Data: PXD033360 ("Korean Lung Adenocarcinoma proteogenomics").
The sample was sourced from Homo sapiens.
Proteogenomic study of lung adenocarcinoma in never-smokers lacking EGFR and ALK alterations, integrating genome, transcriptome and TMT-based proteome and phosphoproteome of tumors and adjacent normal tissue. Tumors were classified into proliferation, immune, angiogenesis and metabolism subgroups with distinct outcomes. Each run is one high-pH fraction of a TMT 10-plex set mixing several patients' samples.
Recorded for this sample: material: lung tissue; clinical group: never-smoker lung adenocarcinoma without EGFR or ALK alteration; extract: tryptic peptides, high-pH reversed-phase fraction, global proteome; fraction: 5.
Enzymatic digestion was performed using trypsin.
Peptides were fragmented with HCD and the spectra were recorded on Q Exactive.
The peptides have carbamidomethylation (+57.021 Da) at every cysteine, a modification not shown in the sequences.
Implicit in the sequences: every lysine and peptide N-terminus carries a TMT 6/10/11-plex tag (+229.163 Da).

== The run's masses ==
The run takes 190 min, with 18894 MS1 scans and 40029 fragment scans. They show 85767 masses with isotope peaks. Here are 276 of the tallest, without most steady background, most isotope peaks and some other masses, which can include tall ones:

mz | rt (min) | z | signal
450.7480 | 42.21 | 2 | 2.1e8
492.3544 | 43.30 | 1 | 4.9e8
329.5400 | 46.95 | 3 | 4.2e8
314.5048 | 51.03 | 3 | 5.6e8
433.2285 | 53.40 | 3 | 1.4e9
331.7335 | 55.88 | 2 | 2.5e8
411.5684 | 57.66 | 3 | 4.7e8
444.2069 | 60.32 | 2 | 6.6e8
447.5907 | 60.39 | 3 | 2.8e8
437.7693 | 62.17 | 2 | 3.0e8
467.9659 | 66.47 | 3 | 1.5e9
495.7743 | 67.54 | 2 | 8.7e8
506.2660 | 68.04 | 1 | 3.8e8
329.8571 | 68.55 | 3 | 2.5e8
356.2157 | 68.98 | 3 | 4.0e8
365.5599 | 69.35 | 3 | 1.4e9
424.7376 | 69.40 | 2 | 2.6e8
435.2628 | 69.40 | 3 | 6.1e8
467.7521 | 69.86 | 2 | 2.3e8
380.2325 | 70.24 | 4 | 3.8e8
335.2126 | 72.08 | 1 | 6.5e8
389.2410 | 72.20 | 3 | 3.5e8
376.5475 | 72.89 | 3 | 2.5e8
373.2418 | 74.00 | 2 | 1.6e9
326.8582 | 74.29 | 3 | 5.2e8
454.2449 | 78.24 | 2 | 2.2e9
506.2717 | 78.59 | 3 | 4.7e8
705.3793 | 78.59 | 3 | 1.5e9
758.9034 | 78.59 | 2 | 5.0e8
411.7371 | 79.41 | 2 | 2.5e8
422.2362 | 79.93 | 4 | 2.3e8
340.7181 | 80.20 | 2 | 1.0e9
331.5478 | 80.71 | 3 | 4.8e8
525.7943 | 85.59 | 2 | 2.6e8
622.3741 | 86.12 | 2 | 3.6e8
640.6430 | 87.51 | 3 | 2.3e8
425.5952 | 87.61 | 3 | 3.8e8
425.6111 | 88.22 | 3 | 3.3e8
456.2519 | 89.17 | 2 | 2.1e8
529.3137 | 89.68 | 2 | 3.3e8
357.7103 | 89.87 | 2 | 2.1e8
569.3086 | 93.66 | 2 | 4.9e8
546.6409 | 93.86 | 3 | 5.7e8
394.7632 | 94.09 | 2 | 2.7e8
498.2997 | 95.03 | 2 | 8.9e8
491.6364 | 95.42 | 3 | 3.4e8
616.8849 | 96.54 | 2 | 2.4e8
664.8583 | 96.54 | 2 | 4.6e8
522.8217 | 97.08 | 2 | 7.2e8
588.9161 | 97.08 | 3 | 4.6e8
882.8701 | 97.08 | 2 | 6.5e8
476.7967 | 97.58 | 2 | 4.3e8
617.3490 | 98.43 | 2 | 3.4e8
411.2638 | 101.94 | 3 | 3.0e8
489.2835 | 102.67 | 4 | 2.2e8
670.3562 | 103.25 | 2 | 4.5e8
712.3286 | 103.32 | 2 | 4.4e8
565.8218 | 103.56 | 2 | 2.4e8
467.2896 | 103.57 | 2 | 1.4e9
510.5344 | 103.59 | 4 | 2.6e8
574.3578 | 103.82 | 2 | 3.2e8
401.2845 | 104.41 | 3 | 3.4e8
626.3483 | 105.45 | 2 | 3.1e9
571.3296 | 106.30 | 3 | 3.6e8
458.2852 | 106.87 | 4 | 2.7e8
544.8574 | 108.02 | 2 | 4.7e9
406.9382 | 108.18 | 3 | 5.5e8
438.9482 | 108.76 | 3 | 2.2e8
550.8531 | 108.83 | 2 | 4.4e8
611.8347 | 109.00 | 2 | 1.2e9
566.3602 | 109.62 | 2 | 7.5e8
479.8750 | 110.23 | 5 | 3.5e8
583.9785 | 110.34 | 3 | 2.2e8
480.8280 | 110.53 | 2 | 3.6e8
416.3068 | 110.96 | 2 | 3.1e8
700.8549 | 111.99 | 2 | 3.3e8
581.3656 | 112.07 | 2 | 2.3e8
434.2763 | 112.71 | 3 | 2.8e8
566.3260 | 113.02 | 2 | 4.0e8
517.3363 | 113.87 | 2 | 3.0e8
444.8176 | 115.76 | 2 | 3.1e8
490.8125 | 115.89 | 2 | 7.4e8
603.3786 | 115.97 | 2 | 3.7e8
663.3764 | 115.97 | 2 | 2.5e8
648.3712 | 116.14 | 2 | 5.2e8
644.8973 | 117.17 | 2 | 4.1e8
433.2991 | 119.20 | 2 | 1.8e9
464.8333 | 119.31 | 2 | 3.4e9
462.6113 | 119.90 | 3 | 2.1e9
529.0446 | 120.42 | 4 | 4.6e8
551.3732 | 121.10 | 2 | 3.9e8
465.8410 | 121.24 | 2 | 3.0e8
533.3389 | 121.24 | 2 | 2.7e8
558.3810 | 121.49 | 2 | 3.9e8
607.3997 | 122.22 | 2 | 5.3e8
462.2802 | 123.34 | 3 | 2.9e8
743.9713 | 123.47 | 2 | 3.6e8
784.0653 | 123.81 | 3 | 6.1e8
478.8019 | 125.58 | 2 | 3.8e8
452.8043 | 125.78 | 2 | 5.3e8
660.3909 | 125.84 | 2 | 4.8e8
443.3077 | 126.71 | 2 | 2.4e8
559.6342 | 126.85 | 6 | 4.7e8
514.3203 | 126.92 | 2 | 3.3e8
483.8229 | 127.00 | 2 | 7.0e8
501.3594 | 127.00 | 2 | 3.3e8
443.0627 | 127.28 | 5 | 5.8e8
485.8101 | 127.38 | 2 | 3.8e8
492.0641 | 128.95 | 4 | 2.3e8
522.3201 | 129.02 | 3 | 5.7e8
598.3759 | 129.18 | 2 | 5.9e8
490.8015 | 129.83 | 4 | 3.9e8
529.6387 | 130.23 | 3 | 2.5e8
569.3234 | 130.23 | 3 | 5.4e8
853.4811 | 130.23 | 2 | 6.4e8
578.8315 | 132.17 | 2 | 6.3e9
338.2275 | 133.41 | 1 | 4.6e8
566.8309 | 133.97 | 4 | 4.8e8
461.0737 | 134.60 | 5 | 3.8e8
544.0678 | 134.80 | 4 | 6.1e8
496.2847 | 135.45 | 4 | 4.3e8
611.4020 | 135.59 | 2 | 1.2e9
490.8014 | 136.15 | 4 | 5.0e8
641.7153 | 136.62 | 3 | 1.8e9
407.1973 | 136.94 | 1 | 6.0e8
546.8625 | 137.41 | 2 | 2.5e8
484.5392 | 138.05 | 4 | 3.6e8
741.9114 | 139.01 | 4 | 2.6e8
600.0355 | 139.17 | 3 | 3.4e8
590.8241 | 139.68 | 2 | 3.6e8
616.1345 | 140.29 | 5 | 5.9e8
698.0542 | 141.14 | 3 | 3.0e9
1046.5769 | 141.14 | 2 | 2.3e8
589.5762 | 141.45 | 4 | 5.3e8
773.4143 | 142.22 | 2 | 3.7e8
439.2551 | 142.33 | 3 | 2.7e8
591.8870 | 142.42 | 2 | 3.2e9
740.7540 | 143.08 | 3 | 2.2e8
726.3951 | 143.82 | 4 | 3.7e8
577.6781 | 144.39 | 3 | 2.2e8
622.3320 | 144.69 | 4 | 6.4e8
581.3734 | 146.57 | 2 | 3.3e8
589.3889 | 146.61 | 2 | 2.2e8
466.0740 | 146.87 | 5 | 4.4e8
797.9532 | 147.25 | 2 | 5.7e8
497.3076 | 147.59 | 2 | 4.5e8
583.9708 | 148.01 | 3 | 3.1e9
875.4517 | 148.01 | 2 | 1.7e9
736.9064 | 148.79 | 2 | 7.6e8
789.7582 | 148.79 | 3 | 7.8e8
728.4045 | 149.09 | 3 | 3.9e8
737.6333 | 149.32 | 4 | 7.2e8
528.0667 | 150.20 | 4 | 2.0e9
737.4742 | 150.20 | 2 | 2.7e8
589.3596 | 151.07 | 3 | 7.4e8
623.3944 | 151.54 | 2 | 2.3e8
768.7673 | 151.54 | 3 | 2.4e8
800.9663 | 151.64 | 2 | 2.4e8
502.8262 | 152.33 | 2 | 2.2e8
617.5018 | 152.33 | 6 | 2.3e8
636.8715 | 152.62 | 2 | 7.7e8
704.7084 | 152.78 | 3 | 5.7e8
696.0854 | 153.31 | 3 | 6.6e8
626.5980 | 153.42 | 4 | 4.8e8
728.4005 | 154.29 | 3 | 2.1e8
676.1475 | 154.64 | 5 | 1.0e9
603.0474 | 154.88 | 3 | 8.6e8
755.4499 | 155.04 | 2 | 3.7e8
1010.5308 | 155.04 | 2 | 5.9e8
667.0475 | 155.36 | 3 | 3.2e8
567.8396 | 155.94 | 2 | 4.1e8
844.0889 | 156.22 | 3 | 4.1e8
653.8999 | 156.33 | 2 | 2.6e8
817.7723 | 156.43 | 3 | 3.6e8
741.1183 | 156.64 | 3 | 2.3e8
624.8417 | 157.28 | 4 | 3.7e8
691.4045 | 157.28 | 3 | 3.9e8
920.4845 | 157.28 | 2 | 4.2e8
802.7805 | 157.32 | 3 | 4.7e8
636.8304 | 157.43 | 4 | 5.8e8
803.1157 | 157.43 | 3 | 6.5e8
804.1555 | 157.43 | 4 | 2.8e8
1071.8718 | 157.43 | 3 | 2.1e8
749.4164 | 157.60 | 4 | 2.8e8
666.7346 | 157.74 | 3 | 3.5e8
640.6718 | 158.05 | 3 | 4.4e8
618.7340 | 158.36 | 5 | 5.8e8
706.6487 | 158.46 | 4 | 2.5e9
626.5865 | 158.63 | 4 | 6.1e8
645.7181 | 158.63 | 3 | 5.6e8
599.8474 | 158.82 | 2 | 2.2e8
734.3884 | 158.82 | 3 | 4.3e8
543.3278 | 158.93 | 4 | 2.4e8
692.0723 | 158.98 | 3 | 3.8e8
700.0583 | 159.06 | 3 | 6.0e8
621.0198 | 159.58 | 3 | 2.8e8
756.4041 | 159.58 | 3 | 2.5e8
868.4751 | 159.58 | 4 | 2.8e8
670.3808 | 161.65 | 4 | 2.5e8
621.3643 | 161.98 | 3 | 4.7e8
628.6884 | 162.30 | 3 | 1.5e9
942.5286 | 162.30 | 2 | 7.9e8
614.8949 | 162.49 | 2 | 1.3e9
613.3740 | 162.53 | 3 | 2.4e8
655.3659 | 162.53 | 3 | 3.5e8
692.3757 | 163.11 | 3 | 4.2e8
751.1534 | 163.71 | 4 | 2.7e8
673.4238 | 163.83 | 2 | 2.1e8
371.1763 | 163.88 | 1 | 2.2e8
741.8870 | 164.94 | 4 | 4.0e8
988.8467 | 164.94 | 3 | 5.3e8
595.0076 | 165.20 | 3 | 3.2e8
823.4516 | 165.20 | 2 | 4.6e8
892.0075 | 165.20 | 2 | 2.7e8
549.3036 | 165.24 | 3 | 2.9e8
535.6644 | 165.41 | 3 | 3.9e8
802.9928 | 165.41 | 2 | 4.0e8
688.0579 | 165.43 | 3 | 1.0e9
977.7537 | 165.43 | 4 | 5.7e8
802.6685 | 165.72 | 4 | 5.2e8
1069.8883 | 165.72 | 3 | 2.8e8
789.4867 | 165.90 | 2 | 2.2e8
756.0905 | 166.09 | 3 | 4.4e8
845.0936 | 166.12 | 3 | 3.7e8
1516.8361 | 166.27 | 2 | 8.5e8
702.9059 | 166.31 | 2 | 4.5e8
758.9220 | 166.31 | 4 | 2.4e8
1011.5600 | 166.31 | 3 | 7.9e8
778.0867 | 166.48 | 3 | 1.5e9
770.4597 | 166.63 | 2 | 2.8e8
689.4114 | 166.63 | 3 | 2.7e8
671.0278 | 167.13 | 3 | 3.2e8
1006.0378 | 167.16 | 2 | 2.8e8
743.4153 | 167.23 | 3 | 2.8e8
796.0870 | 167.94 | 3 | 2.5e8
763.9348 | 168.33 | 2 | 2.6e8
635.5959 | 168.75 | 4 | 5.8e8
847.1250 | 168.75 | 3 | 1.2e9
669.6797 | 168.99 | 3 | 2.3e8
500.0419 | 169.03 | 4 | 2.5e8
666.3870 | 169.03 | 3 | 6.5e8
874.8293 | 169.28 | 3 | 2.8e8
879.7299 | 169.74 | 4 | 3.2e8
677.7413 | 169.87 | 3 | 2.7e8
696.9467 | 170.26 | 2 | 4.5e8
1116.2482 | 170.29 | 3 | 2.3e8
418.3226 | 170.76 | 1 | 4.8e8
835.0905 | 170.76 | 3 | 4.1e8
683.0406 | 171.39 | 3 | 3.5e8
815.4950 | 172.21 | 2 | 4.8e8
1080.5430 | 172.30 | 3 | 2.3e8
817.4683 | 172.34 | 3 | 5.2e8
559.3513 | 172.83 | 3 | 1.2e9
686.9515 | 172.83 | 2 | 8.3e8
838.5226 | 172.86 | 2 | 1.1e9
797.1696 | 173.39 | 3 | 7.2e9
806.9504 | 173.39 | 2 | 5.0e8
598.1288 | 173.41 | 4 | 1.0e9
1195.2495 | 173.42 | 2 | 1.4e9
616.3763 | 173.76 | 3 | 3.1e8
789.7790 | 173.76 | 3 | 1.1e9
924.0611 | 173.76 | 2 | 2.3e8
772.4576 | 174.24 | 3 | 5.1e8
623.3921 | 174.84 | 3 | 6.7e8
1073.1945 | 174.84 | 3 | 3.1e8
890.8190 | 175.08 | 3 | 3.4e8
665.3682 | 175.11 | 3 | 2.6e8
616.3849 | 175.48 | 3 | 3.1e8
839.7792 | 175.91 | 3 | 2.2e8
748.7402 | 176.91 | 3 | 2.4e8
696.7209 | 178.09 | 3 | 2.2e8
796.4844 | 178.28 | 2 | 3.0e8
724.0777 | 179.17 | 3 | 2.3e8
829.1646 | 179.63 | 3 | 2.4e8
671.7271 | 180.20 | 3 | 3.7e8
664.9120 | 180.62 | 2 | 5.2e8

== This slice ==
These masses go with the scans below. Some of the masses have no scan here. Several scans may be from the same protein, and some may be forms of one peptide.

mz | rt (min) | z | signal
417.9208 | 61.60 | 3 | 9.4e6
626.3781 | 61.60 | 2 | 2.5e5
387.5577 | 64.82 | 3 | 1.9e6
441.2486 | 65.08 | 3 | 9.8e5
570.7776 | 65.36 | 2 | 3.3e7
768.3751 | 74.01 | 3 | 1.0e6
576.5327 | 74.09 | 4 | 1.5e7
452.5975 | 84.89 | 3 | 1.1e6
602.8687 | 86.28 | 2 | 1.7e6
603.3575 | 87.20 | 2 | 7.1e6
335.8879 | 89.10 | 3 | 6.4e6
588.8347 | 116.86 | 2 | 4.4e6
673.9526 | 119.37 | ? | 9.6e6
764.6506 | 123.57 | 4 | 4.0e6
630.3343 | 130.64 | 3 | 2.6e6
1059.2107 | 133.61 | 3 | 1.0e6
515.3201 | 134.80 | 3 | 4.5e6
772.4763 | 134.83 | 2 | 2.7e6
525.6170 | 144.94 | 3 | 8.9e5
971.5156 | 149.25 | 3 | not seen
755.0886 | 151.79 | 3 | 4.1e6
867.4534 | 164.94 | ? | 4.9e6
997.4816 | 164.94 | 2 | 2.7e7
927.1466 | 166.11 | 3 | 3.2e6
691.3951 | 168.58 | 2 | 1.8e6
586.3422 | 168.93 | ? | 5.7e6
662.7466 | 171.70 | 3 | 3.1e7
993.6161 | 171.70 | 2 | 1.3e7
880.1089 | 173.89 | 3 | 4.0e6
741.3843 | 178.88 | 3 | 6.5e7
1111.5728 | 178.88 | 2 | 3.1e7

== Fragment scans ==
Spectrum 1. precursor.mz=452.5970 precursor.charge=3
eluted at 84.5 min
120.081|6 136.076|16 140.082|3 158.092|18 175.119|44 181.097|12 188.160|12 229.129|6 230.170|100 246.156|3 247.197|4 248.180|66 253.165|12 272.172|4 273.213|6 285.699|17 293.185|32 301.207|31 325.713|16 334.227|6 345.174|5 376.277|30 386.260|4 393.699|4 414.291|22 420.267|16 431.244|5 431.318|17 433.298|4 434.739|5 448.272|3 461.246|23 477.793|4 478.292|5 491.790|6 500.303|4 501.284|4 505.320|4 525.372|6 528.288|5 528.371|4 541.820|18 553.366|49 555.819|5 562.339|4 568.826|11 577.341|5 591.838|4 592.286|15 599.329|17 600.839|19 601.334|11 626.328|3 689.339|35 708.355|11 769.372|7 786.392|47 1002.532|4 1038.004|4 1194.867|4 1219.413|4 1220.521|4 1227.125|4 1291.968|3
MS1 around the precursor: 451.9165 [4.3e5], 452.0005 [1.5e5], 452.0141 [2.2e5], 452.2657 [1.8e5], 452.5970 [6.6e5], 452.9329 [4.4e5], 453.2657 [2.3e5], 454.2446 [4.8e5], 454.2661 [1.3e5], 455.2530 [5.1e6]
Proposed peptides:
* ALRPPMSQAR - 99%
Ion assignments: y1 175.12 | y2 246.16 | y4 461.25 | y5 592.29 | y6 689.34 | y6++ 345.17 | y7 786.39 | y7++ 393.70 | y9++ 528.29 | b1 301.21 | b2 414.29 | b3++ 285.70 | b4++ 334.23 | b6++ 448.27 | b7++ 491.79 | b8++ 555.82 | y1-NH3 158.09 | y2-NH3 229.13 | y7-NH3 769.37 | b3-NH3 553.37 | b4-NH3++ 325.71 | a1 273.21 | tag ion 230.17

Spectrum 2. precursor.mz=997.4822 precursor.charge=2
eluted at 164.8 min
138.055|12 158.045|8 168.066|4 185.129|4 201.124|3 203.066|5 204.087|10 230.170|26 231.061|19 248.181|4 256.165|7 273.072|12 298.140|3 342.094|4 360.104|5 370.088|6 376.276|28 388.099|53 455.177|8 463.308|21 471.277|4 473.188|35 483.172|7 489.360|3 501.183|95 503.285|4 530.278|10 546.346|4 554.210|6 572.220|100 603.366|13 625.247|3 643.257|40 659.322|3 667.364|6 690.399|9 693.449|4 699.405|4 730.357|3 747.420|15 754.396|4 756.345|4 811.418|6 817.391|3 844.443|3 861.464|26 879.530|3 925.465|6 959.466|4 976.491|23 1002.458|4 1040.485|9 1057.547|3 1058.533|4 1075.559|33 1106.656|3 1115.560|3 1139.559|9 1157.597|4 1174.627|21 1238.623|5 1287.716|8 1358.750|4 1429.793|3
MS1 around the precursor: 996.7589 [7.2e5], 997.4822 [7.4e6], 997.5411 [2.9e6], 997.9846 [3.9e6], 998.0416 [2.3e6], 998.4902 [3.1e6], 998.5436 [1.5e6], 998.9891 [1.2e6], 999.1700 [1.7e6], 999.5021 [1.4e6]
Proposed peptides: unidentified
Some peaks fit a peptide that may have been co-isolated: GQDEASAGGIWGFIK, charge 2, m/z 997.54; its peaks: y1 376.28 | y2 489.36 | b3 530.28 | b4 659.32 | y4 693.45 | b5 730.36 | b6 817.39 | y5 879.53 | y8 1106.66 | b10 1115.56

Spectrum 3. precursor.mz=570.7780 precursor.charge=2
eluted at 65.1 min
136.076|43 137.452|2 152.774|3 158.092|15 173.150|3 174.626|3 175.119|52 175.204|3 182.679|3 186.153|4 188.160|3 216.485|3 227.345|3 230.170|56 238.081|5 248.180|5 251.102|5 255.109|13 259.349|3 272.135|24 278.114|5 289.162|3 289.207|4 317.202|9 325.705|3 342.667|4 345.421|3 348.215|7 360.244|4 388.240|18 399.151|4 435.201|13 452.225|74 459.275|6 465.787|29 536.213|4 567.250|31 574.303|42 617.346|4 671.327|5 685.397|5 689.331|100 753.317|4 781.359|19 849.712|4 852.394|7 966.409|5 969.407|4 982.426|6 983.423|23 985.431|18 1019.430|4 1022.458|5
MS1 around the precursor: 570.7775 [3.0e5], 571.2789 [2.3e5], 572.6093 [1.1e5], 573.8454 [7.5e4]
Proposed peptides:
* SAADDYNR - 99%
Ion assignments: y1 175.12 | y2 289.16 | y3 452.23 | y4 567.25 | y6 753.32 | b1 317.20 | b2 388.24 | b3 459.28 | b4 574.30 | b5 689.33 | b6 852.39 | y1-NH3 158.09 | y2-NH3 272.14 | y3-NH3 435.20 | a1 289.21 | a2 360.24 | int YN 278.11 | imm(Y) 136.08 | tag ion 230.17

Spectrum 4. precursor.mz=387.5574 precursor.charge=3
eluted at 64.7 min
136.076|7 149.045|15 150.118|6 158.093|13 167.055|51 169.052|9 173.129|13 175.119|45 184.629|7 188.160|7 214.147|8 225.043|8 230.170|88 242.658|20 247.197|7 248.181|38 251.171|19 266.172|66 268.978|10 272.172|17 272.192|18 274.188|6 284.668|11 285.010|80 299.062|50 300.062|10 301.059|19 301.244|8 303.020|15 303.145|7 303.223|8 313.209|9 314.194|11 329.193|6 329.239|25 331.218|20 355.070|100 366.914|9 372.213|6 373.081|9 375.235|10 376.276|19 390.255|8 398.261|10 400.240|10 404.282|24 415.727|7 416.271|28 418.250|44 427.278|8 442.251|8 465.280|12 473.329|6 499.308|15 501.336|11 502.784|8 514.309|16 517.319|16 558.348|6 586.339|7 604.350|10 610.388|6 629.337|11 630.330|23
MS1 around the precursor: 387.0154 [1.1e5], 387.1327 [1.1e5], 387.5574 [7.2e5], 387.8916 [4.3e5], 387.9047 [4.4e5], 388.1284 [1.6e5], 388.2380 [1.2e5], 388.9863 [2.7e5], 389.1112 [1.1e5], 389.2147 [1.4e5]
Proposed peptides:
* TSPDSLRR - 95%
Ion assignments: y1 175.12 | y4++ 266.17 | y6++ 372.21 | y7++ 415.73 | b1 331.22 | b2 418.25 | b4 630.33 | y1-NH3 158.09 | y2-H2O 313.21 | y2-NH3 314.19 | y3-NH3 427.28 | y4-NH3 514.31 | y5-NH3 629.34 | b2-H2O 400.24 | a1 303.22 | a2 390.26 | tag ion 230.17

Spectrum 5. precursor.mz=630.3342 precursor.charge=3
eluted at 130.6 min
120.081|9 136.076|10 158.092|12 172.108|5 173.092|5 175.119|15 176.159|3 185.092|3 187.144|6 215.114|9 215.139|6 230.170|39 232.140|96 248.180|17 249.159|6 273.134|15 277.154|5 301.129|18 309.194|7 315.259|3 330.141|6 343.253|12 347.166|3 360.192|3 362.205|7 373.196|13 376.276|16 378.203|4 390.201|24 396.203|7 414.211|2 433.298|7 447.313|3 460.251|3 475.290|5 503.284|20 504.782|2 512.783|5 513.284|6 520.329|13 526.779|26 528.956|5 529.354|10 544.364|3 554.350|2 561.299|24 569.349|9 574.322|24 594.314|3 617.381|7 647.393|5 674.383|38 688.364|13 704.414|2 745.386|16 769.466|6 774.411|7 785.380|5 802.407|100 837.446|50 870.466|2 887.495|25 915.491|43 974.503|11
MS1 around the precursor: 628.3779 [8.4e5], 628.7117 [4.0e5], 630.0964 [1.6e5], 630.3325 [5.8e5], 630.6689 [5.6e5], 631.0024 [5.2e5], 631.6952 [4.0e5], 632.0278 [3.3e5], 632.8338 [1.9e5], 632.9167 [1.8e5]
Proposed peptides:
* CLANGGIHYITLDGR - 99%
Ion assignments: y1 175.12 | y2 232.14 | y3 347.17 | y4 460.25 | y5 561.30 | y6 674.38 | y7 837.45 | y8 974.50 | b1 390.20 | b2 503.28 | b3 574.32 | b4 688.36 | b5 745.39 | b6 802.41 | b7 915.49 | b8++ 526.78 | y1-NH3 158.09 | y2-NH3 215.11 | y3-NH3 330.14 | b6-NH3 785.38 | a1 362.21 | a2 475.29 | a6 774.41 | a7 887.50 | int IT-CO 187.14 | int IT 215.14 | int YI-CO 249.16 | int HY-CO 273.13 | int YI 277.15 | int HY 301.13 | int YIT-H2O 360.19 | int YIT 378.20 | int IHY 414.21 | imm(Y) 136.08 | tag ion 230.17

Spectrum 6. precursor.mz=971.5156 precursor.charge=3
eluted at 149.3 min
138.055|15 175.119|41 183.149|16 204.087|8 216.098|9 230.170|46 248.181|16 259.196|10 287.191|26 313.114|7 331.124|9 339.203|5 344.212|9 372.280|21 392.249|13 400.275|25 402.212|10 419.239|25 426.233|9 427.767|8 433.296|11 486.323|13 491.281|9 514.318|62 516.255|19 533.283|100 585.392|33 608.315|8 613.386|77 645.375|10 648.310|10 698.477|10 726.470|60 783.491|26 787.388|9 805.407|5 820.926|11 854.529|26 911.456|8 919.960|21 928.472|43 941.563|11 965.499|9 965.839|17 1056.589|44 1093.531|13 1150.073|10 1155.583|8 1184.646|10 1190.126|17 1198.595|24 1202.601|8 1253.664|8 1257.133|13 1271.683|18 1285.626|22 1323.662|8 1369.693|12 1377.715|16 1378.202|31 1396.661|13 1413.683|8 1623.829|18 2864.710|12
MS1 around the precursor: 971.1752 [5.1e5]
Proposed peptides:
* GLNVIGASDQSPLQSPSNLRDNPFR at M+1 - 99%
Ion assignments: y1 175.12 | y3 419.24 | y4 533.28 | y5 648.31 | y10++ 608.32 | y14++ 820.93 | y16++ 928.47 | y20++ 1093.53 | y21++ 1150.07 | b1 287.19 | b2 400.28 | b3 514.32 | b4 613.39 | b5 726.47 | b6 783.49 | b7 854.53 | b8 941.56 | b9 1056.59 | b10 1184.65 | b11 1271.68 | b21++ 1190.13 | y3-NH3 402.21 | y4-NH3 516.26 | y6-NH3 787.39 | y10-NH3 1198.60 | y11-NH3 1285.63 | y12-NH3 1413.68 | y14-NH3 1623.83 | y16-NH3++ 919.96 | b11-H2O 1253.66 | a1 259.20 | a2 372.28 | a3 486.32 | a4 585.39 | a5 698.48 | precursor-NH3+++ 965.50 | int QS 216.10 | int SDQ-H2O 313.11 | int SDQ 331.12 | int PLQ 339.20 | int QSPL 426.23 | tag ion 230.17 | precursor-NH3+++ isotope 965.84

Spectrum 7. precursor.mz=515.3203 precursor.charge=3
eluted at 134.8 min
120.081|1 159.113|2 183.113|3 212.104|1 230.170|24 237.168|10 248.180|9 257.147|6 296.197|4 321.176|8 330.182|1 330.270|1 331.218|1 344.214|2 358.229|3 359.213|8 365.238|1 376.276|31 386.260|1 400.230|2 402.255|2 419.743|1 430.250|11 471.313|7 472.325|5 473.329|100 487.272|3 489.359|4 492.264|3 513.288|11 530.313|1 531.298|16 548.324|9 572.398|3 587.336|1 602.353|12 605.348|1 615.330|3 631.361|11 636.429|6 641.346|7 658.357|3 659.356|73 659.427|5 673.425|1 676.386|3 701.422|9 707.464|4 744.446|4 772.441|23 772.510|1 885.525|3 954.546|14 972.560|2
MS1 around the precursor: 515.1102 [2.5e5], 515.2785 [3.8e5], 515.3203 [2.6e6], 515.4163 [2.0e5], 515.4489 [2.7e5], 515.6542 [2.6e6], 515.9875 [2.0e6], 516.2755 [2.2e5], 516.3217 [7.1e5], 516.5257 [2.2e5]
Proposed peptides:
* EATQILSVPK - 99%
Ion assignments: y1 376.28 | y2 473.33 | y2++ 237.17 | y3 572.40 | y4 659.43 | y5 772.51 | b1 359.21 | b2 430.25 | b3 531.30 | b4 659.36 | b5 772.44 | b6 885.53 | b7 972.56 | b3-H2O 513.29 | b4-H2O 641.35 | b7-H2O 954.55 | a1 331.22 | a2 402.26 | a4 631.36 | a5 744.45 | tag ion 230.17
Further peaks fit a co-eluting peptide: QLMVHAFIK, charge 3, m/z 515.65; its peaks: b2 471.31 | y2 489.36 | b3 602.35 | y3 636.43 | b4 701.42 | y4 707.46

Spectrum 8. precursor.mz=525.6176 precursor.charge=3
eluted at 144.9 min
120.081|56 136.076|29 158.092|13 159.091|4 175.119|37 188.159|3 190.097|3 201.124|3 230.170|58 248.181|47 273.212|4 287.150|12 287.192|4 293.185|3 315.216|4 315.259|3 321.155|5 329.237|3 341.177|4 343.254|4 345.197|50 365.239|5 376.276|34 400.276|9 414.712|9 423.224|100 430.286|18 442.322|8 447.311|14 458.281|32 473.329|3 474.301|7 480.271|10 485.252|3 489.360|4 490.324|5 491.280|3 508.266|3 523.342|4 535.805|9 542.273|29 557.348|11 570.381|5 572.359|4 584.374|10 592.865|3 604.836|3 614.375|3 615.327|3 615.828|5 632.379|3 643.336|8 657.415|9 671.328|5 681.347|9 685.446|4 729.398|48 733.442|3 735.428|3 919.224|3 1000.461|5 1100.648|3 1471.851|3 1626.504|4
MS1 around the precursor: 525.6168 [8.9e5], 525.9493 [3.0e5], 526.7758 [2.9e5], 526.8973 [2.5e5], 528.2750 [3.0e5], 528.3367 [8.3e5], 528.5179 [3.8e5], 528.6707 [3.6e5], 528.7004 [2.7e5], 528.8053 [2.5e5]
Proposed peptides:
* DIVGDFRGFYR at M+1 - 99%
Ion assignments: y1 175.12 | y3 485.25 | y4 542.27 | y6++ 423.22 | y10++ 615.33 | b1 345.20 | b2 458.28 | b3 557.35 | b4 614.38 | b5 729.40 | y1-NH3 158.09 | y2-NH3 321.16 | y5-NH3 681.35 | y5-NH3++ 341.18 | y6-NH3++ 414.71 | y8-NH3 1000.46 | a2 430.29 | int FRGF 508.27 | imm(F) 120.08 | imm(Y) 136.08 | tag ion 230.17 | y10++ isotope 615.83

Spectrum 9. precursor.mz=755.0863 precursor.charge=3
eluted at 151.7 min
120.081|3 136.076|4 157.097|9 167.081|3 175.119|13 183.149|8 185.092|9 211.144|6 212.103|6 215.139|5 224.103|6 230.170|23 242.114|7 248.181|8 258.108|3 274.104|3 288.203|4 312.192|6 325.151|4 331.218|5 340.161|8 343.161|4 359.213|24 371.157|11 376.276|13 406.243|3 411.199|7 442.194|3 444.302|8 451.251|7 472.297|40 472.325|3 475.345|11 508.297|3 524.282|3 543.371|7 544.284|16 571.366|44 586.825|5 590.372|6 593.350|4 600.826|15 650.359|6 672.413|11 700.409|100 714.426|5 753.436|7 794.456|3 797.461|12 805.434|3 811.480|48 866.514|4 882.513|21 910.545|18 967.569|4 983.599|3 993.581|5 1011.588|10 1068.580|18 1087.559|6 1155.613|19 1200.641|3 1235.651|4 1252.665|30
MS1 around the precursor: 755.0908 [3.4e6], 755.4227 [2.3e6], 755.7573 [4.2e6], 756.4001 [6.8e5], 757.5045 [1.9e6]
Proposed peptides:
* ELVEPLTPSGEAPNQALLR - 99%
Ion assignments: y1 175.12 | y2 288.20 | y4 472.33 | y6 714.43 | y7 811.48 | y7++ 406.24 | y8 882.51 | y10 1068.58 | y11 1155.61 | y12 1252.67 | b1 359.21 | b2 472.30 | b3 571.37 | b4 700.41 | b5 797.46 | b6 910.55 | b7 1011.59 | y7-NH3 794.46 | b7-H2O 993.58 | a1 331.22 | a2 444.30 | a3 543.37 | a4 672.41 | a7 983.60 | int PS-CO 157.10 | int PS-H2O 167.08 | int PL-CO 183.15 | int PS 185.09 | int PL 211.14 | int PN 212.10 | int LT 215.14 | int PSG-H2O 224.10 | int PSG 242.11 | int GEA 258.11 | int SGE 274.10 | int PLT 312.19 | int PNQ 340.16 | int TPSG 343.16 | int PSGE 371.16 | int APNQ 411.20 | int PSGEA 442.19 | int PNQAL 524.28 | tag ion 230.17

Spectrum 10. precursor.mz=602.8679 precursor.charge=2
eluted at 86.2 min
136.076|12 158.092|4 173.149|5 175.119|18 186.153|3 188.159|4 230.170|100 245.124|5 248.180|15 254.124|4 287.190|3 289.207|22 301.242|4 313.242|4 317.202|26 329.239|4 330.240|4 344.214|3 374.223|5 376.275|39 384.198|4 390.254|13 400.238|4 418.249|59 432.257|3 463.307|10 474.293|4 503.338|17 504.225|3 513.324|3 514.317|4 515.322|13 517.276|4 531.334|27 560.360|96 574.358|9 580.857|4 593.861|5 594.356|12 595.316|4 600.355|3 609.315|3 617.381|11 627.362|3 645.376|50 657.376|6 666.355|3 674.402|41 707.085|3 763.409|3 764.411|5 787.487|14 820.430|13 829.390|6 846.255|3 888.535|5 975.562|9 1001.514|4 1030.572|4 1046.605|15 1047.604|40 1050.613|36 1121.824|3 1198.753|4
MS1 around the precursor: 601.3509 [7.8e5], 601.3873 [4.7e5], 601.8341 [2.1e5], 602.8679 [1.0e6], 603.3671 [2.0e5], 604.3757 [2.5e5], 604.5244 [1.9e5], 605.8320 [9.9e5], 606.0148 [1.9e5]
Proposed peptides:
* STINPSK - 99%
Ion assignments: y1 376.28 | y2 463.31 | y3 560.36 | y4 674.40 | y5 787.49 | y6 888.54 | b1 317.20 | b2 418.25 | b3 531.33 | b4 645.38 | y4-NH3 657.38 | b2-H2O 400.24 | b3-H2O 513.32 | b4-H2O 627.36 | a1 289.21 | a2 390.25 | a3 503.34 | a4 617.38 | precursor-H2O++ 593.86 | precursor-NH3++ 594.36 | tag ion 230.17

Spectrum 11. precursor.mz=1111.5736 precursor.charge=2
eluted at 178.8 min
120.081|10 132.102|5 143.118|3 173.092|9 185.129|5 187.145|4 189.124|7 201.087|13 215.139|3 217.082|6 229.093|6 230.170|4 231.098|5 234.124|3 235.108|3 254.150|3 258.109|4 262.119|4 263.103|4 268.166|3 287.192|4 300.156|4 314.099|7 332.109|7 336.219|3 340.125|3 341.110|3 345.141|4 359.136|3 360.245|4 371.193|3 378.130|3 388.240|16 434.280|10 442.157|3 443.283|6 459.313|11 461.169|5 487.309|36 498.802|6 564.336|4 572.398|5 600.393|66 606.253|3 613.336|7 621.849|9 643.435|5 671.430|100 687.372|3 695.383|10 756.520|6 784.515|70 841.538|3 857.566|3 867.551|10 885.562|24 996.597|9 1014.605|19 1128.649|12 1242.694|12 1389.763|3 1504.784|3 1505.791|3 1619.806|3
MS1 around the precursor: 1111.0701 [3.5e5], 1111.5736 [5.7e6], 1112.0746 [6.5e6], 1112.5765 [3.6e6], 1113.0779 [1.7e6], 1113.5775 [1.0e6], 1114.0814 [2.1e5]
Proposed peptides:
* GTVLALTENNFDDTIAEGI - 99%
Ion assignments: y1 132.10 | y2 189.12 | b1 287.19 | b2 388.24 | b3 487.31 | b4 600.39 | b5 671.43 | b6 784.52 | b7 885.56 | b8 1014.61 | b9 1128.65 | b10 1242.69 | b11 1389.76 | b12 1504.78 | b13 1619.81 | y3-H2O 300.16 | y4-H2O 371.19 | b7-H2O 867.55 | b8-H2O 996.60 | a2 360.25 | a3 459.31 | a4 572.40 | a5 643.44 | a6 756.52 | a7 857.57 | int AE-CO 173.09 | int LA 185.13 | int LT-CO 187.15 | int AE 201.09 | int LT 215.14 | int DT 217.08 | int NN 229.09 | int TE 231.10 | int NF-CO 234.12 | int FD-CO 235.11 | int AEG 258.11 | int NF 262.12 | int FD 263.10 | int DDT-H2O 314.10 | int DDT 332.11 | int TEN 345.14 | int FDD 378.13 | imm(F) 120.08 | tag ion 230.17 | b12 isotope 1505.79

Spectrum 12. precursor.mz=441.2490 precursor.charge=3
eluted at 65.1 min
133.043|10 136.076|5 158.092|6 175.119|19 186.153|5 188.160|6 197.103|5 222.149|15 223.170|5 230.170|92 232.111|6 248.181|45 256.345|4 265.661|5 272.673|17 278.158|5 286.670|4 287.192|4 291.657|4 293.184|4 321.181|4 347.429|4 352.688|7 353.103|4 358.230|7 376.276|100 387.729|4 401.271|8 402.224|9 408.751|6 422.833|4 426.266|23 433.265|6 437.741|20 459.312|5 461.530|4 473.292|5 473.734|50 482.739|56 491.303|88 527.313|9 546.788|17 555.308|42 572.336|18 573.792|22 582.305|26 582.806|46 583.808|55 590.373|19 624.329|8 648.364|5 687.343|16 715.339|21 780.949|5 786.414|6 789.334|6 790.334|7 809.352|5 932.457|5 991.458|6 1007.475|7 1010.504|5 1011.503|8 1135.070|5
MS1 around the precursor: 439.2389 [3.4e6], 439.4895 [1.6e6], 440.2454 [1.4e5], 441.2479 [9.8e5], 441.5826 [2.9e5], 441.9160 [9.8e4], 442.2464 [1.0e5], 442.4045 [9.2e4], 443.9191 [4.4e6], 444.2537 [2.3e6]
Proposed peptides:
* GRECVDK - 90%
Ion assignments: y1 376.28 | y2 491.30 | y3 590.37 | b1 287.19 | b2++ 222.15 | b3 572.34 | b3++ 286.67 | b6++ 473.73 | y2-H2O 473.29 | b2-NH3 426.27 | b3-NH3 555.31 | b3-NH3++ 278.16 | b4-NH3 715.34 | imm(C(cam)) 133.04 | tag ion 230.17

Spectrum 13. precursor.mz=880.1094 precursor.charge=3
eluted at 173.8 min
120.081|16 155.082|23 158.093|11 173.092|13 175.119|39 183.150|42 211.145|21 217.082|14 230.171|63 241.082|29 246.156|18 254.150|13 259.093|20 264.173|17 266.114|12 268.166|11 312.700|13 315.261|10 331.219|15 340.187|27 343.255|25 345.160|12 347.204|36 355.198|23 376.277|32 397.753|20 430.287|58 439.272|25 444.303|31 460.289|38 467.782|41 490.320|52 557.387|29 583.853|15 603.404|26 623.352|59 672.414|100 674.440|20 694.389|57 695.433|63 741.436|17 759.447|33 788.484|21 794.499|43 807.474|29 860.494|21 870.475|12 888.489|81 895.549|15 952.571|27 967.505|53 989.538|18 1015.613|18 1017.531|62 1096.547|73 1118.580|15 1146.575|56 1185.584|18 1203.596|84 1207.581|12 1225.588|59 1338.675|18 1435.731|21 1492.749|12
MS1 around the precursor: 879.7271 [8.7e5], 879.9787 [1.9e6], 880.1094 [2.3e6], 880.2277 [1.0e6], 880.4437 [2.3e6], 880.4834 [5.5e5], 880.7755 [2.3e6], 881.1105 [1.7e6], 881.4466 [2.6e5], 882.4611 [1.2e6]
Proposed peptides:
* LTLDSEEEGPLEECLAYLTAR - 99%
Ion assignments: y1 175.12 | y2 246.16 | y3 347.20 | y4 460.29 | y5 623.35 | y6 694.39 | y7 807.47 | y8 967.51 | y9 1096.55 | y10 1225.59 | y11 1338.68 | y12 1435.73 | y13 1492.75 | b1 343.26 | b2 444.30 | b3 557.39 | b4 672.41 | b5 759.45 | b6 888.49 | b7 1017.53 | b8 1146.58 | b9 1203.60 | y1-NH3 158.09 | y10-H2O 1207.58 | b5-H2O 741.44 | b6-H2O 870.48 | b9-H2O 1185.58 | a1 315.26 | a6 860.49 | a7 989.54 | a8 1118.58 | int GP 155.08 | int TA 173.09 | int PL-CO 183.15 | int PL 211.15 | int SE 217.08 | int EE-H2O 241.08 | int EE 259.09 | int GPL 268.17 | int PLE 340.19 | int CLA 345.16 | tag ion 230.17

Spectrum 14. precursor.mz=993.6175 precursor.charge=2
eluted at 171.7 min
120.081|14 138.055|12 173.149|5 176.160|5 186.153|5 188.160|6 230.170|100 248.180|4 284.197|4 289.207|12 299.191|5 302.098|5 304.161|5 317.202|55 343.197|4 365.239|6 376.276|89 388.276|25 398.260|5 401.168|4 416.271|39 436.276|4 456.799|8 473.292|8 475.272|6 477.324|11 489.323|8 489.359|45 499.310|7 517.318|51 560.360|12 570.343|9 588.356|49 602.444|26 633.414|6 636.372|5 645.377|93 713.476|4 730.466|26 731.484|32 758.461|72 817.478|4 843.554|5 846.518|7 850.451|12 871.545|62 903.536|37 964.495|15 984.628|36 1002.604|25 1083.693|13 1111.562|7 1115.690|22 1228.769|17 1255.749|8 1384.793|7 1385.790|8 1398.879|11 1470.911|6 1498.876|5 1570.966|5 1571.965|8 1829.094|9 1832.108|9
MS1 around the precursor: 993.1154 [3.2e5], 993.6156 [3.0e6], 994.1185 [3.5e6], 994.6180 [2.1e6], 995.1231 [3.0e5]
Proposed peptides:
* SVTAGIIIVGDEILK - 99%
Ion assignments: y1 376.28 | y2 489.36 | y3 602.44 | y4 731.48 | y5 846.52 | y6 903.54 | y7 1002.60 | y8 1115.69 | y9 1228.77 | y11 1398.88 | y13 1570.97 | b1 317.20 | b2 416.27 | b3 517.32 | b4 588.36 | b5 645.38 | b6 758.46 | b7 871.55 | b8 984.63 | b9 1083.69 | b11 1255.75 | b12 1384.79 | y4-H2O 713.48 | b2-H2O 398.26 | b3-H2O 499.31 | b4-H2O 570.34 | a1 289.21 | a2 388.28 | a3 489.32 | a4 560.36 | a6 730.47 | a7 843.55 | int GII 284.20 | int GDE 302.10 | int TAGI 343.20 | int VGDE 401.17 | tag ion 230.17 | b12 isotope 1385.79 | y13 isotope 1571.97

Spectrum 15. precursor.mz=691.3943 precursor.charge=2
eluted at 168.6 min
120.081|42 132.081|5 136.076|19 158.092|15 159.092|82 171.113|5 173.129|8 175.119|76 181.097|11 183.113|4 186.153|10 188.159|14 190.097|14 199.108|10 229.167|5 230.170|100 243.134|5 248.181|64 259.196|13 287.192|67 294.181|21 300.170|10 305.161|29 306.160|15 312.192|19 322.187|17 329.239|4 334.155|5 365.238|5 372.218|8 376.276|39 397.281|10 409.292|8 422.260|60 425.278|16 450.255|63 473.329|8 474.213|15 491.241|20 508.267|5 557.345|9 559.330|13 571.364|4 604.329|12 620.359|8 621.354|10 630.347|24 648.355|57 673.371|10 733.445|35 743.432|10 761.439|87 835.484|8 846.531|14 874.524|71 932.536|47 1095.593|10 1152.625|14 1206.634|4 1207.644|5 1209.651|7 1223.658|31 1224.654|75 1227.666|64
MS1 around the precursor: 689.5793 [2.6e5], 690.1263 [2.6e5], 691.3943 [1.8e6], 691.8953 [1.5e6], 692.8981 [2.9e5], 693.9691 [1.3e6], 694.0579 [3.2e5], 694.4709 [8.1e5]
Proposed peptides:
* GYPTLLWFR - 99%
Ion assignments: y1 175.12 | y2 322.19 | y3 508.27 | y4 621.35 | y6 835.48 | y7 932.54 | y8 1095.59 | b1 287.19 | b2 450.26 | b4 648.36 | b5 761.44 | b6 874.52 | y1-NH3 158.09 | y2-NH3 305.16 | y3-NH3 491.24 | y4-NH3 604.33 | b4-H2O 630.35 | b5-H2O 743.43 | a1 259.20 | a2 422.26 | a4 620.36 | a5 733.45 | a6 846.53 | int PT-CO 171.11 | int PT-H2O 181.10 | int PT 199.11 | int PTL-H2O 294.18 | int LW 300.17 | int WF-CO 306.16 | int PTL 312.19 | int WF 334.16 | int PTLL 425.28 | imm(F) 120.08 | imm(Y) 136.08 | imm(W) 159.09 | tag ion 230.17

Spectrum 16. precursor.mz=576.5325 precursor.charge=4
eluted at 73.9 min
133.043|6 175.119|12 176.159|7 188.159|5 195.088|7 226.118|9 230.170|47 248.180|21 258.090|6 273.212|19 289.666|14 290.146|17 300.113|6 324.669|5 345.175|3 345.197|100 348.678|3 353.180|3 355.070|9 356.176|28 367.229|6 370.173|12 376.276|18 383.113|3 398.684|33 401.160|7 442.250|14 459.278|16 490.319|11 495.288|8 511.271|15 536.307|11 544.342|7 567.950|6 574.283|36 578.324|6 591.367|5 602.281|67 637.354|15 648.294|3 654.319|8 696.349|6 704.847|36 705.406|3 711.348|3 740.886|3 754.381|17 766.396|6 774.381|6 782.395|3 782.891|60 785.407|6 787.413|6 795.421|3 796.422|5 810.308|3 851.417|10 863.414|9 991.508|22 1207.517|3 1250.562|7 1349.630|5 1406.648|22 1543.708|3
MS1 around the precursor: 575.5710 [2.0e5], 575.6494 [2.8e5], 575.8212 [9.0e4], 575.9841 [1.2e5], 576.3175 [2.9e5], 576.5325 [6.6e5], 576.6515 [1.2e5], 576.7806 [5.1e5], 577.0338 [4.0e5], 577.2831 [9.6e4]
Proposed peptides:
* DPCHGVTCRPQETCK - 99%
Ion assignments: y1 376.28 | y2 536.31 | y3 637.35 | y4 766.40 | y6 991.51 | y8++ 654.32 | y9++ 704.85 | y10++ 754.38 | y11++ 782.89 | y12++ 851.42 | y12+++ 567.95 | b1 345.20 | b2 442.25 | b3 602.28 | b4++ 370.17 | b5++ 398.68 | y11-NH3++ 774.38 | b9-NH3++ 648.29 | a3 574.28 | int HG 195.09 | int PQ 226.12 | int PC 258.09 | imm(C(cam)) 133.04 | tag ion 230.17

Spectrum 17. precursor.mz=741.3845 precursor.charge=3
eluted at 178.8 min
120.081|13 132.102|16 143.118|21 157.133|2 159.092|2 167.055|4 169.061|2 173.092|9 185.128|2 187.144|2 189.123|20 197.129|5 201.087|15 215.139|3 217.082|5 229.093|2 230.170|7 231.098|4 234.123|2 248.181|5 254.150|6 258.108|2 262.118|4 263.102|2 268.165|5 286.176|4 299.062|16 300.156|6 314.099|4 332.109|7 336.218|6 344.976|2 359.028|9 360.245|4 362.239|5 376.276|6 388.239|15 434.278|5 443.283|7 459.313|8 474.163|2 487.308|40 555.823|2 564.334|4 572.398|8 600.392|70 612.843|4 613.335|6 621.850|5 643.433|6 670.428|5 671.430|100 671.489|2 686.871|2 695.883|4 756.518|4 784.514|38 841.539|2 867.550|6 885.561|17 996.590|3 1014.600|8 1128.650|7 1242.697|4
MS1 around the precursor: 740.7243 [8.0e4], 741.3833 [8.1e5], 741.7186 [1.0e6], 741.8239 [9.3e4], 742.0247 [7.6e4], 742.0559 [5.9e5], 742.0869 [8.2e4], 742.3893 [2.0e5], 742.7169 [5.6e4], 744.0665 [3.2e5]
Same neutral mass as scan 11, at another charge and at about the same time. The peaks in common include that scan's b5, b6, b7, b8, b9, b10, y1 and y2.
Proposed peptides:
* GTVLALTENNFDDTIAEGI - 99%
Ion assignments: y1 132.10 | y2 189.12 | b2 388.24 | b3 487.31 | b4 600.39 | b5 671.43 | b6 784.51 | b7 885.56 | b8 1014.60 | b9 1128.65 | b10 1242.70 | y3-H2O 300.16 | b7-H2O 867.55 | b8-H2O 996.59 | a2 360.25 | a3 459.31 | a4 572.40 | a5 643.43 | a6 756.52 | int LA-CO 157.13 | int AE-CO 173.09 | int LA 185.13 | int LT-CO 187.14 | int LT-H2O 197.13 | int AE 201.09 | int LT 215.14 | int DT 217.08 | int NN 229.09 | int TE 231.10 | int NF-CO 234.12 | int AEG 258.11 | int NF 262.12 | int FD 263.10 | int ALT-H2O 268.17 | int ALT 286.18 | int DDT-H2O 314.10 | int DDT 332.11 | imm(F) 120.08 | tag ion 230.17

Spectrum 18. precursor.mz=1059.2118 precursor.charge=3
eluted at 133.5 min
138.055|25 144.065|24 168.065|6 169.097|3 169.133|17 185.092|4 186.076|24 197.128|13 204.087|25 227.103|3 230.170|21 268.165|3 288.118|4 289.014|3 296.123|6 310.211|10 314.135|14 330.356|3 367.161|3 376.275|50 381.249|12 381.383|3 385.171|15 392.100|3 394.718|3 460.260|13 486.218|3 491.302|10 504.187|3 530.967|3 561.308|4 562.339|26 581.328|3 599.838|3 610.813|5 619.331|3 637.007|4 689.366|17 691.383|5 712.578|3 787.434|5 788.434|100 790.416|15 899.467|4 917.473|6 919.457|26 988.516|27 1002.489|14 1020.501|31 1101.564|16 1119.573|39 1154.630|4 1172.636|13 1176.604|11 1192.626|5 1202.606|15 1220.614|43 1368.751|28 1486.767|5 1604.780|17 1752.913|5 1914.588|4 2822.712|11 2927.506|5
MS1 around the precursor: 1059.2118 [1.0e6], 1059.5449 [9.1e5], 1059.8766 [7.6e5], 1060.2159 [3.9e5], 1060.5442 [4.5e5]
Proposed peptides:
* TETGATETVTPSEAPVLAAEPEADK and O-linked sugar of composition HexNAc1 (+203.079 Da), position not fixed by the fragments - 90%
Ion assignments: y1 376.28 | y2 491.30 | y3 562.34 | y4 691.38 | y5 788.43 | y5++ 394.72 | y6 917.47 | y7 988.52 | y9 1172.64 | y11 1368.75 | y15 1752.91 | b2 460.26 | b3 561.31 | b5 689.37 | b6 790.42 | b7 919.46 | b8 1020.50 | b9 1119.57 | b10 1220.61 | b14 1604.78 | y6-H2O 899.47 | y9-H2O 1154.63 | b8-H2O 1002.49 | b9-H2O 1101.56 | b10-H2O 1202.61 | a10 1192.63 | HexNAc fragment 138.06 | HexNAc fragment 144.07 | HexNAc-2H2O 168.07 | HexNAc-H2O 186.08 | HexNAc 204.09 | Y0++ 1486.77 | int AP 169.10 | int PV-CO 169.13 | int PS 185.09 | int PV 197.13 | int EP 227.10 | int APV 268.17 | int ETG 288.12 | int PSE-H2O 296.12 | int PVL 310.21 | int PSE 314.14 | int APVL 381.25 | int PSEA 385.17 | int PVLAAE 581.33 | tag ion 230.17

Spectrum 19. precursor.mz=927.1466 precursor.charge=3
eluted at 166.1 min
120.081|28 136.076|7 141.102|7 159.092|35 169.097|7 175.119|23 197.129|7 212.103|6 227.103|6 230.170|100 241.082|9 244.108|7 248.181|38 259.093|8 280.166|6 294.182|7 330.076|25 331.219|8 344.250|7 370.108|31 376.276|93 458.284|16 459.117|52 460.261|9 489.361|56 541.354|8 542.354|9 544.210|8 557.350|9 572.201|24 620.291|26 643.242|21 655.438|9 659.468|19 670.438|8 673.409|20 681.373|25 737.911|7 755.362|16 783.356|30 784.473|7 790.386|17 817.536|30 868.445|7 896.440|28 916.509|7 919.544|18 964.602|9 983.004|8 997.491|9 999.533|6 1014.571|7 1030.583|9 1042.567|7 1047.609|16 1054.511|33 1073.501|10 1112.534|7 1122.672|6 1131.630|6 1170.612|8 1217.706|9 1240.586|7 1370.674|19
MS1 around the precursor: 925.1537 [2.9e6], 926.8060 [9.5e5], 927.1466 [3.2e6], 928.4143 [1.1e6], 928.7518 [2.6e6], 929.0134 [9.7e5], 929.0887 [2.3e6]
Proposed peptides:
* TECYITGWGETQGTFGTGLLK at M+2 - 98%
Ion assignments: y1 376.28 | y2 489.36 | y4 659.47 | y6 817.54 | y7 964.60 | y9 1122.67 | b1 331.22 | b2 460.26 | b3 620.29 | b4 783.36 | b5 896.44 | b6 997.49 | b7 1054.51 | b8 1240.59 | a4 755.36 | a5 868.45 | imm(F) 120.08 | imm(Y) 136.08 | imm(W) 159.09 | tag ion 230.17

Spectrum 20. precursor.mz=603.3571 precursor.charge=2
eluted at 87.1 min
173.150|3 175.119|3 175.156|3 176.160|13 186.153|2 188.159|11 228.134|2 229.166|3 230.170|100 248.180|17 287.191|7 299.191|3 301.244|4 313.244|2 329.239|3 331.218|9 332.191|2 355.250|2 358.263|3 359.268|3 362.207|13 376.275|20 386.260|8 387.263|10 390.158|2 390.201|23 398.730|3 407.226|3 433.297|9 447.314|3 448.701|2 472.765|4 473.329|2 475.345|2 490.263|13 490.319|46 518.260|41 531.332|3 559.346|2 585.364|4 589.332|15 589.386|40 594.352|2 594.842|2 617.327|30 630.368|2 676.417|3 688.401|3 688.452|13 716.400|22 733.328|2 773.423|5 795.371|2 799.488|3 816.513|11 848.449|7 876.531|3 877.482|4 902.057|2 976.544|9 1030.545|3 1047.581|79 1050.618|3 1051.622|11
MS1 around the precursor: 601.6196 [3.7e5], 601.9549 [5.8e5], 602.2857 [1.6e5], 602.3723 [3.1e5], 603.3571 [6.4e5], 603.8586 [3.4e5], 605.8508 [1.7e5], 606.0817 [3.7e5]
Proposed peptides:
* CQVVGGK - 99%
Ion assignments: y1 376.28 | y2 433.30 | y3 490.32 | y4 589.39 | y5 688.45 | y6 816.51 | b1 390.20 | b2 518.26 | b3 617.33 | b4 716.40 | b5 773.42 | y1-H2O 358.26 | y6-NH3 799.49 | a1 362.21 | a2 490.26 | a3 589.33 | a4 688.40 | precursor-H2O++ 594.35 | precursor-NH3++ 594.84 | int QV 228.13 | tag ion 230.17

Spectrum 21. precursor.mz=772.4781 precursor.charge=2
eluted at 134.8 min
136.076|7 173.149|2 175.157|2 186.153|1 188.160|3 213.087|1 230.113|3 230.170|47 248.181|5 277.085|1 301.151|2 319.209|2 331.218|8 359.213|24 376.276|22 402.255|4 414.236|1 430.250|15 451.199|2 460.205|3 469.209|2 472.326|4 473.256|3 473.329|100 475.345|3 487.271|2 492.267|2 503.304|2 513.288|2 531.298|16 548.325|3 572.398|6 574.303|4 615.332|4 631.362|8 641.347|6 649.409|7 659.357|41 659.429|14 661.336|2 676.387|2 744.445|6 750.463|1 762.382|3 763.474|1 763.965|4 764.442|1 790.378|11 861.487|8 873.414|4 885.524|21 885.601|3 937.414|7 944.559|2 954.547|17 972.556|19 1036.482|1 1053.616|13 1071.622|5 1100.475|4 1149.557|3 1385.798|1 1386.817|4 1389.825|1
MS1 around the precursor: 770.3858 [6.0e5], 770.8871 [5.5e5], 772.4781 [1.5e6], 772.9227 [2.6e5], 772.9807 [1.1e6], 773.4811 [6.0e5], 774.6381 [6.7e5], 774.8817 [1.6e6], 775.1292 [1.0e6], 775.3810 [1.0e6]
The same neutral mass as scan 7, at another charge and at about the same time. The peaks in common include that scan's b3, b4, b6, b7, y1, y2, y3 and y4.
Proposed peptides:
* EATQILSVPK - 99%
Ion assignments: y1 376.28 | y2 473.33 | y3 572.40 | y4 659.43 | y6 885.60 | b1 359.21 | b2 430.25 | b3 531.30 | b4 659.36 | b6 885.52 | b7 972.56 | b8 1071.62 | b3-H2O 513.29 | b4-H2O 641.35 | b7-H2O 954.55 | b8-H2O 1053.62 | a1 331.22 | a2 402.26 | a3 503.30 | a4 631.36 | a7 944.56 | precursor-H2O++ 763.47 | precursor-NH3++ 763.97 | int TQ 230.11 | int ATQ 301.15 | int ATQI 414.24 | tag ion 230.17

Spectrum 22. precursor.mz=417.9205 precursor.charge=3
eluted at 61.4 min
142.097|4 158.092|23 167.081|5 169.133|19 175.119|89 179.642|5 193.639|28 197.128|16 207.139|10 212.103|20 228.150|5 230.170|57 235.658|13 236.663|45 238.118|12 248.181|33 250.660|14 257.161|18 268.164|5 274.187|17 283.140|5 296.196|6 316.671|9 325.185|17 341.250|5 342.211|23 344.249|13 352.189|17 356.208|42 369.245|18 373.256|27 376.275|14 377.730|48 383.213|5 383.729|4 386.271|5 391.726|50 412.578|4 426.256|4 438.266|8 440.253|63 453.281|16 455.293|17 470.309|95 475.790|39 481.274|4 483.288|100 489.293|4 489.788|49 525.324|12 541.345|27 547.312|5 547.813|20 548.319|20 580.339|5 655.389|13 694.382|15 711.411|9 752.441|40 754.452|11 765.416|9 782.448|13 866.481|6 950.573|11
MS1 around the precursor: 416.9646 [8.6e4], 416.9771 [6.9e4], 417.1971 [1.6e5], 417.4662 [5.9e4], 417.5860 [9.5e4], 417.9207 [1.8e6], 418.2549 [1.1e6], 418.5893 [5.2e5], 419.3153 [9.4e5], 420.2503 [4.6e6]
Proposed peptides:
* RNPNAPVVR - 99%
Ion assignments: y1 175.12 | y2 274.19 | y3 373.26 | y4 470.31 | y4++ 235.66 | y5 541.35 | y6 655.39 | y7 752.44 | y8 866.48 | b1 386.27 | b1++ 193.64 | b2++ 250.66 | b4 711.41 | b4++ 356.21 | b5 782.45 | b5++ 391.73 | b6++ 440.25 | b7++ 489.79 | y1-NH3 158.09 | y2-NH3 257.16 | y4-NH3 453.28 | b2-NH3 483.29 | b3-NH3 580.34 | b4-NH3 694.38 | b5-NH3 765.42 | b5-NH3++ 383.21 | b7-NH3++ 481.27 | a5 754.45 | int PV-CO 169.13 | int PV 197.13 | int NP 212.10 | int APV 268.16 | int PNA 283.14 | int PVV 296.20 | tag ion 230.17

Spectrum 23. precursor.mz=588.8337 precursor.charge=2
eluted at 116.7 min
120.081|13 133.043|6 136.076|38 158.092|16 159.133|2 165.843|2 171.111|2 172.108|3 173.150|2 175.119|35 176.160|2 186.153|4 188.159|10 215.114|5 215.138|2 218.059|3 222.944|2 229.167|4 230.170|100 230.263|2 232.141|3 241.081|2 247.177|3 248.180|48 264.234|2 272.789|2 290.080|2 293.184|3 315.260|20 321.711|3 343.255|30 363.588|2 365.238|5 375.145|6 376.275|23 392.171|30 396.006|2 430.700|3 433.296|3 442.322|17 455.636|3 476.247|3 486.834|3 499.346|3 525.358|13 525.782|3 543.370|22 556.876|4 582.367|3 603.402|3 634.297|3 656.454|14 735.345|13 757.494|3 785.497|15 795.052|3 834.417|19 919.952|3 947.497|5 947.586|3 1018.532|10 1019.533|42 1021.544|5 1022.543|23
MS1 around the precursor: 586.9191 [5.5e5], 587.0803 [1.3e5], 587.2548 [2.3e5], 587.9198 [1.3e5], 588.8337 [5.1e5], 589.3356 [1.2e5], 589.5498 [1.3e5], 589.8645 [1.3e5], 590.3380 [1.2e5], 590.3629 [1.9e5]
Proposed peptides:
* LVTIECGR - 99%
Ion assignments: y1 175.12 | y2 232.14 | y3 392.17 | y5 634.30 | y6 735.35 | y7 834.42 | b1 343.26 | b2 442.32 | b3 543.37 | b4 656.45 | b5 785.50 | y1-NH3 158.09 | y2-NH3 215.11 | y3-NH3 375.15 | b3-H2O 525.36 | a1 315.26 | imm(C(cam)) 133.04 | tag ion 230.17

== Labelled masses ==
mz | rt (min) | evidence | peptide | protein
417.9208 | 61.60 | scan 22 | RNPNAPVVR | PLEKHA5
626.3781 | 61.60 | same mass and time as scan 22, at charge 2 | RNPNAPVVR | PLEKHA5
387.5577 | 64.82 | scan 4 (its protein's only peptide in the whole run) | TSPDSLRR | SRSF8 (rests on one peptide)
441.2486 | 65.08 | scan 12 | GRECVDK | EGFR
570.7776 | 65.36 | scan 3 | SAADDYNR | SNX6
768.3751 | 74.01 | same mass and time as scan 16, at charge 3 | DPCHGVTCRPQETCK | FCGBP
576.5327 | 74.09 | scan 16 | DPCHGVTCRPQETCK | FCGBP
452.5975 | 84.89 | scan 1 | ALRPPMSQAR | CAPS
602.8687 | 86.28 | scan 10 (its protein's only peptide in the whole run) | STINPSK | GNL2 (rests on one peptide)
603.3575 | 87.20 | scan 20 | CQVVGGK | FCGBP
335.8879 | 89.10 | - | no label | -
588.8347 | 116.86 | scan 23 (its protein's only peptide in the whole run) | LVTIECGR | PRKCI (rests on one peptide)
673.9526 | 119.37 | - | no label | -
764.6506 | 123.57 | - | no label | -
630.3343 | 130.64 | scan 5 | CLANGGIHYITLDGR | FCGBP
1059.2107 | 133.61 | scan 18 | TETGATETVTPSEAPVLAAEPEADK with O-linked sugar of composition HexNAc1 (+203.079 Da) (unlocalised) | TXNDC5
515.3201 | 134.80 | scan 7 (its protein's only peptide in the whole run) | EATQILSVPK | TMPO (rests on one peptide)
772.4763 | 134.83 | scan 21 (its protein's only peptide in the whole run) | EATQILSVPK | TMPO (rests on one peptide)
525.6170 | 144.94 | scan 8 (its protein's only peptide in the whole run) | DIVGDFRGFYR at M+1 | ENOSF1 (rests on one peptide)
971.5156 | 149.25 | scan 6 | GLNVIGASDQSPLQSPSNLRDNPFR at M+1 | PLEKHA5
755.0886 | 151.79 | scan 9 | ELVEPLTPSGEAPNQALLR | EGFR
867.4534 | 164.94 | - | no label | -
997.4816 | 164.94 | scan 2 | no label | -
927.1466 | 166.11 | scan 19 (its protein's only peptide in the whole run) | TECYITGWGETQGTFGTGLLK at M+2 | LPA (rests on one peptide)
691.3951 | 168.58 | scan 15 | GYPTLLWFR | TXNDC5
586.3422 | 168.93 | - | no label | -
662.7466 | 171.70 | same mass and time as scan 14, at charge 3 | SVTAGIIIVGDEILK | FLAD1
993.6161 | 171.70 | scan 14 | SVTAGIIIVGDEILK | FLAD1
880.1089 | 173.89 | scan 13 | LTLDSEEEGPLEECLAYLTAR | FLAD1
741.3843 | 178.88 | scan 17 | GTVLALTENNFDDTIAEGI | TXNDC5
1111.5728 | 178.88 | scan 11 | GTVLALTENNFDDTIAEGI | TXNDC5

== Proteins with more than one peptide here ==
- Scans 5, 16 and 20: 3 peptides of IgGFc-binding protein (FCGBP, Q9Y6R7). These scans cover residues 455-461, 1643-1657 and 4856-4870 of its 5405 residues.
- Scans 6 and 22: 2 peptides of Pleckstrin homology domain-containing family A member 5 (PLEKHA5, Q9HAU0). These scans cover residues 164-172 and 923-947 of its 1116 residues.
- Scans 9 and 12: 2 peptides of Epidermal growth factor receptor (EGFR, P00533). These scans cover residues 532-538 and 687-705 of its 1210 residues.
- Scans 11, 15, 17 and 18: 3 peptides of Thioredoxin domain-containing protein 5 (TXNDC5, Q8NBS9). These scans cover residues 261-269 and 297-340 of its 432 residues.
- Scans 13 and 14: 2 peptides of FAD synthase (FLAD1, Q8NFF5). These scans cover residues 110-124 and 325-345 of its 587 residues.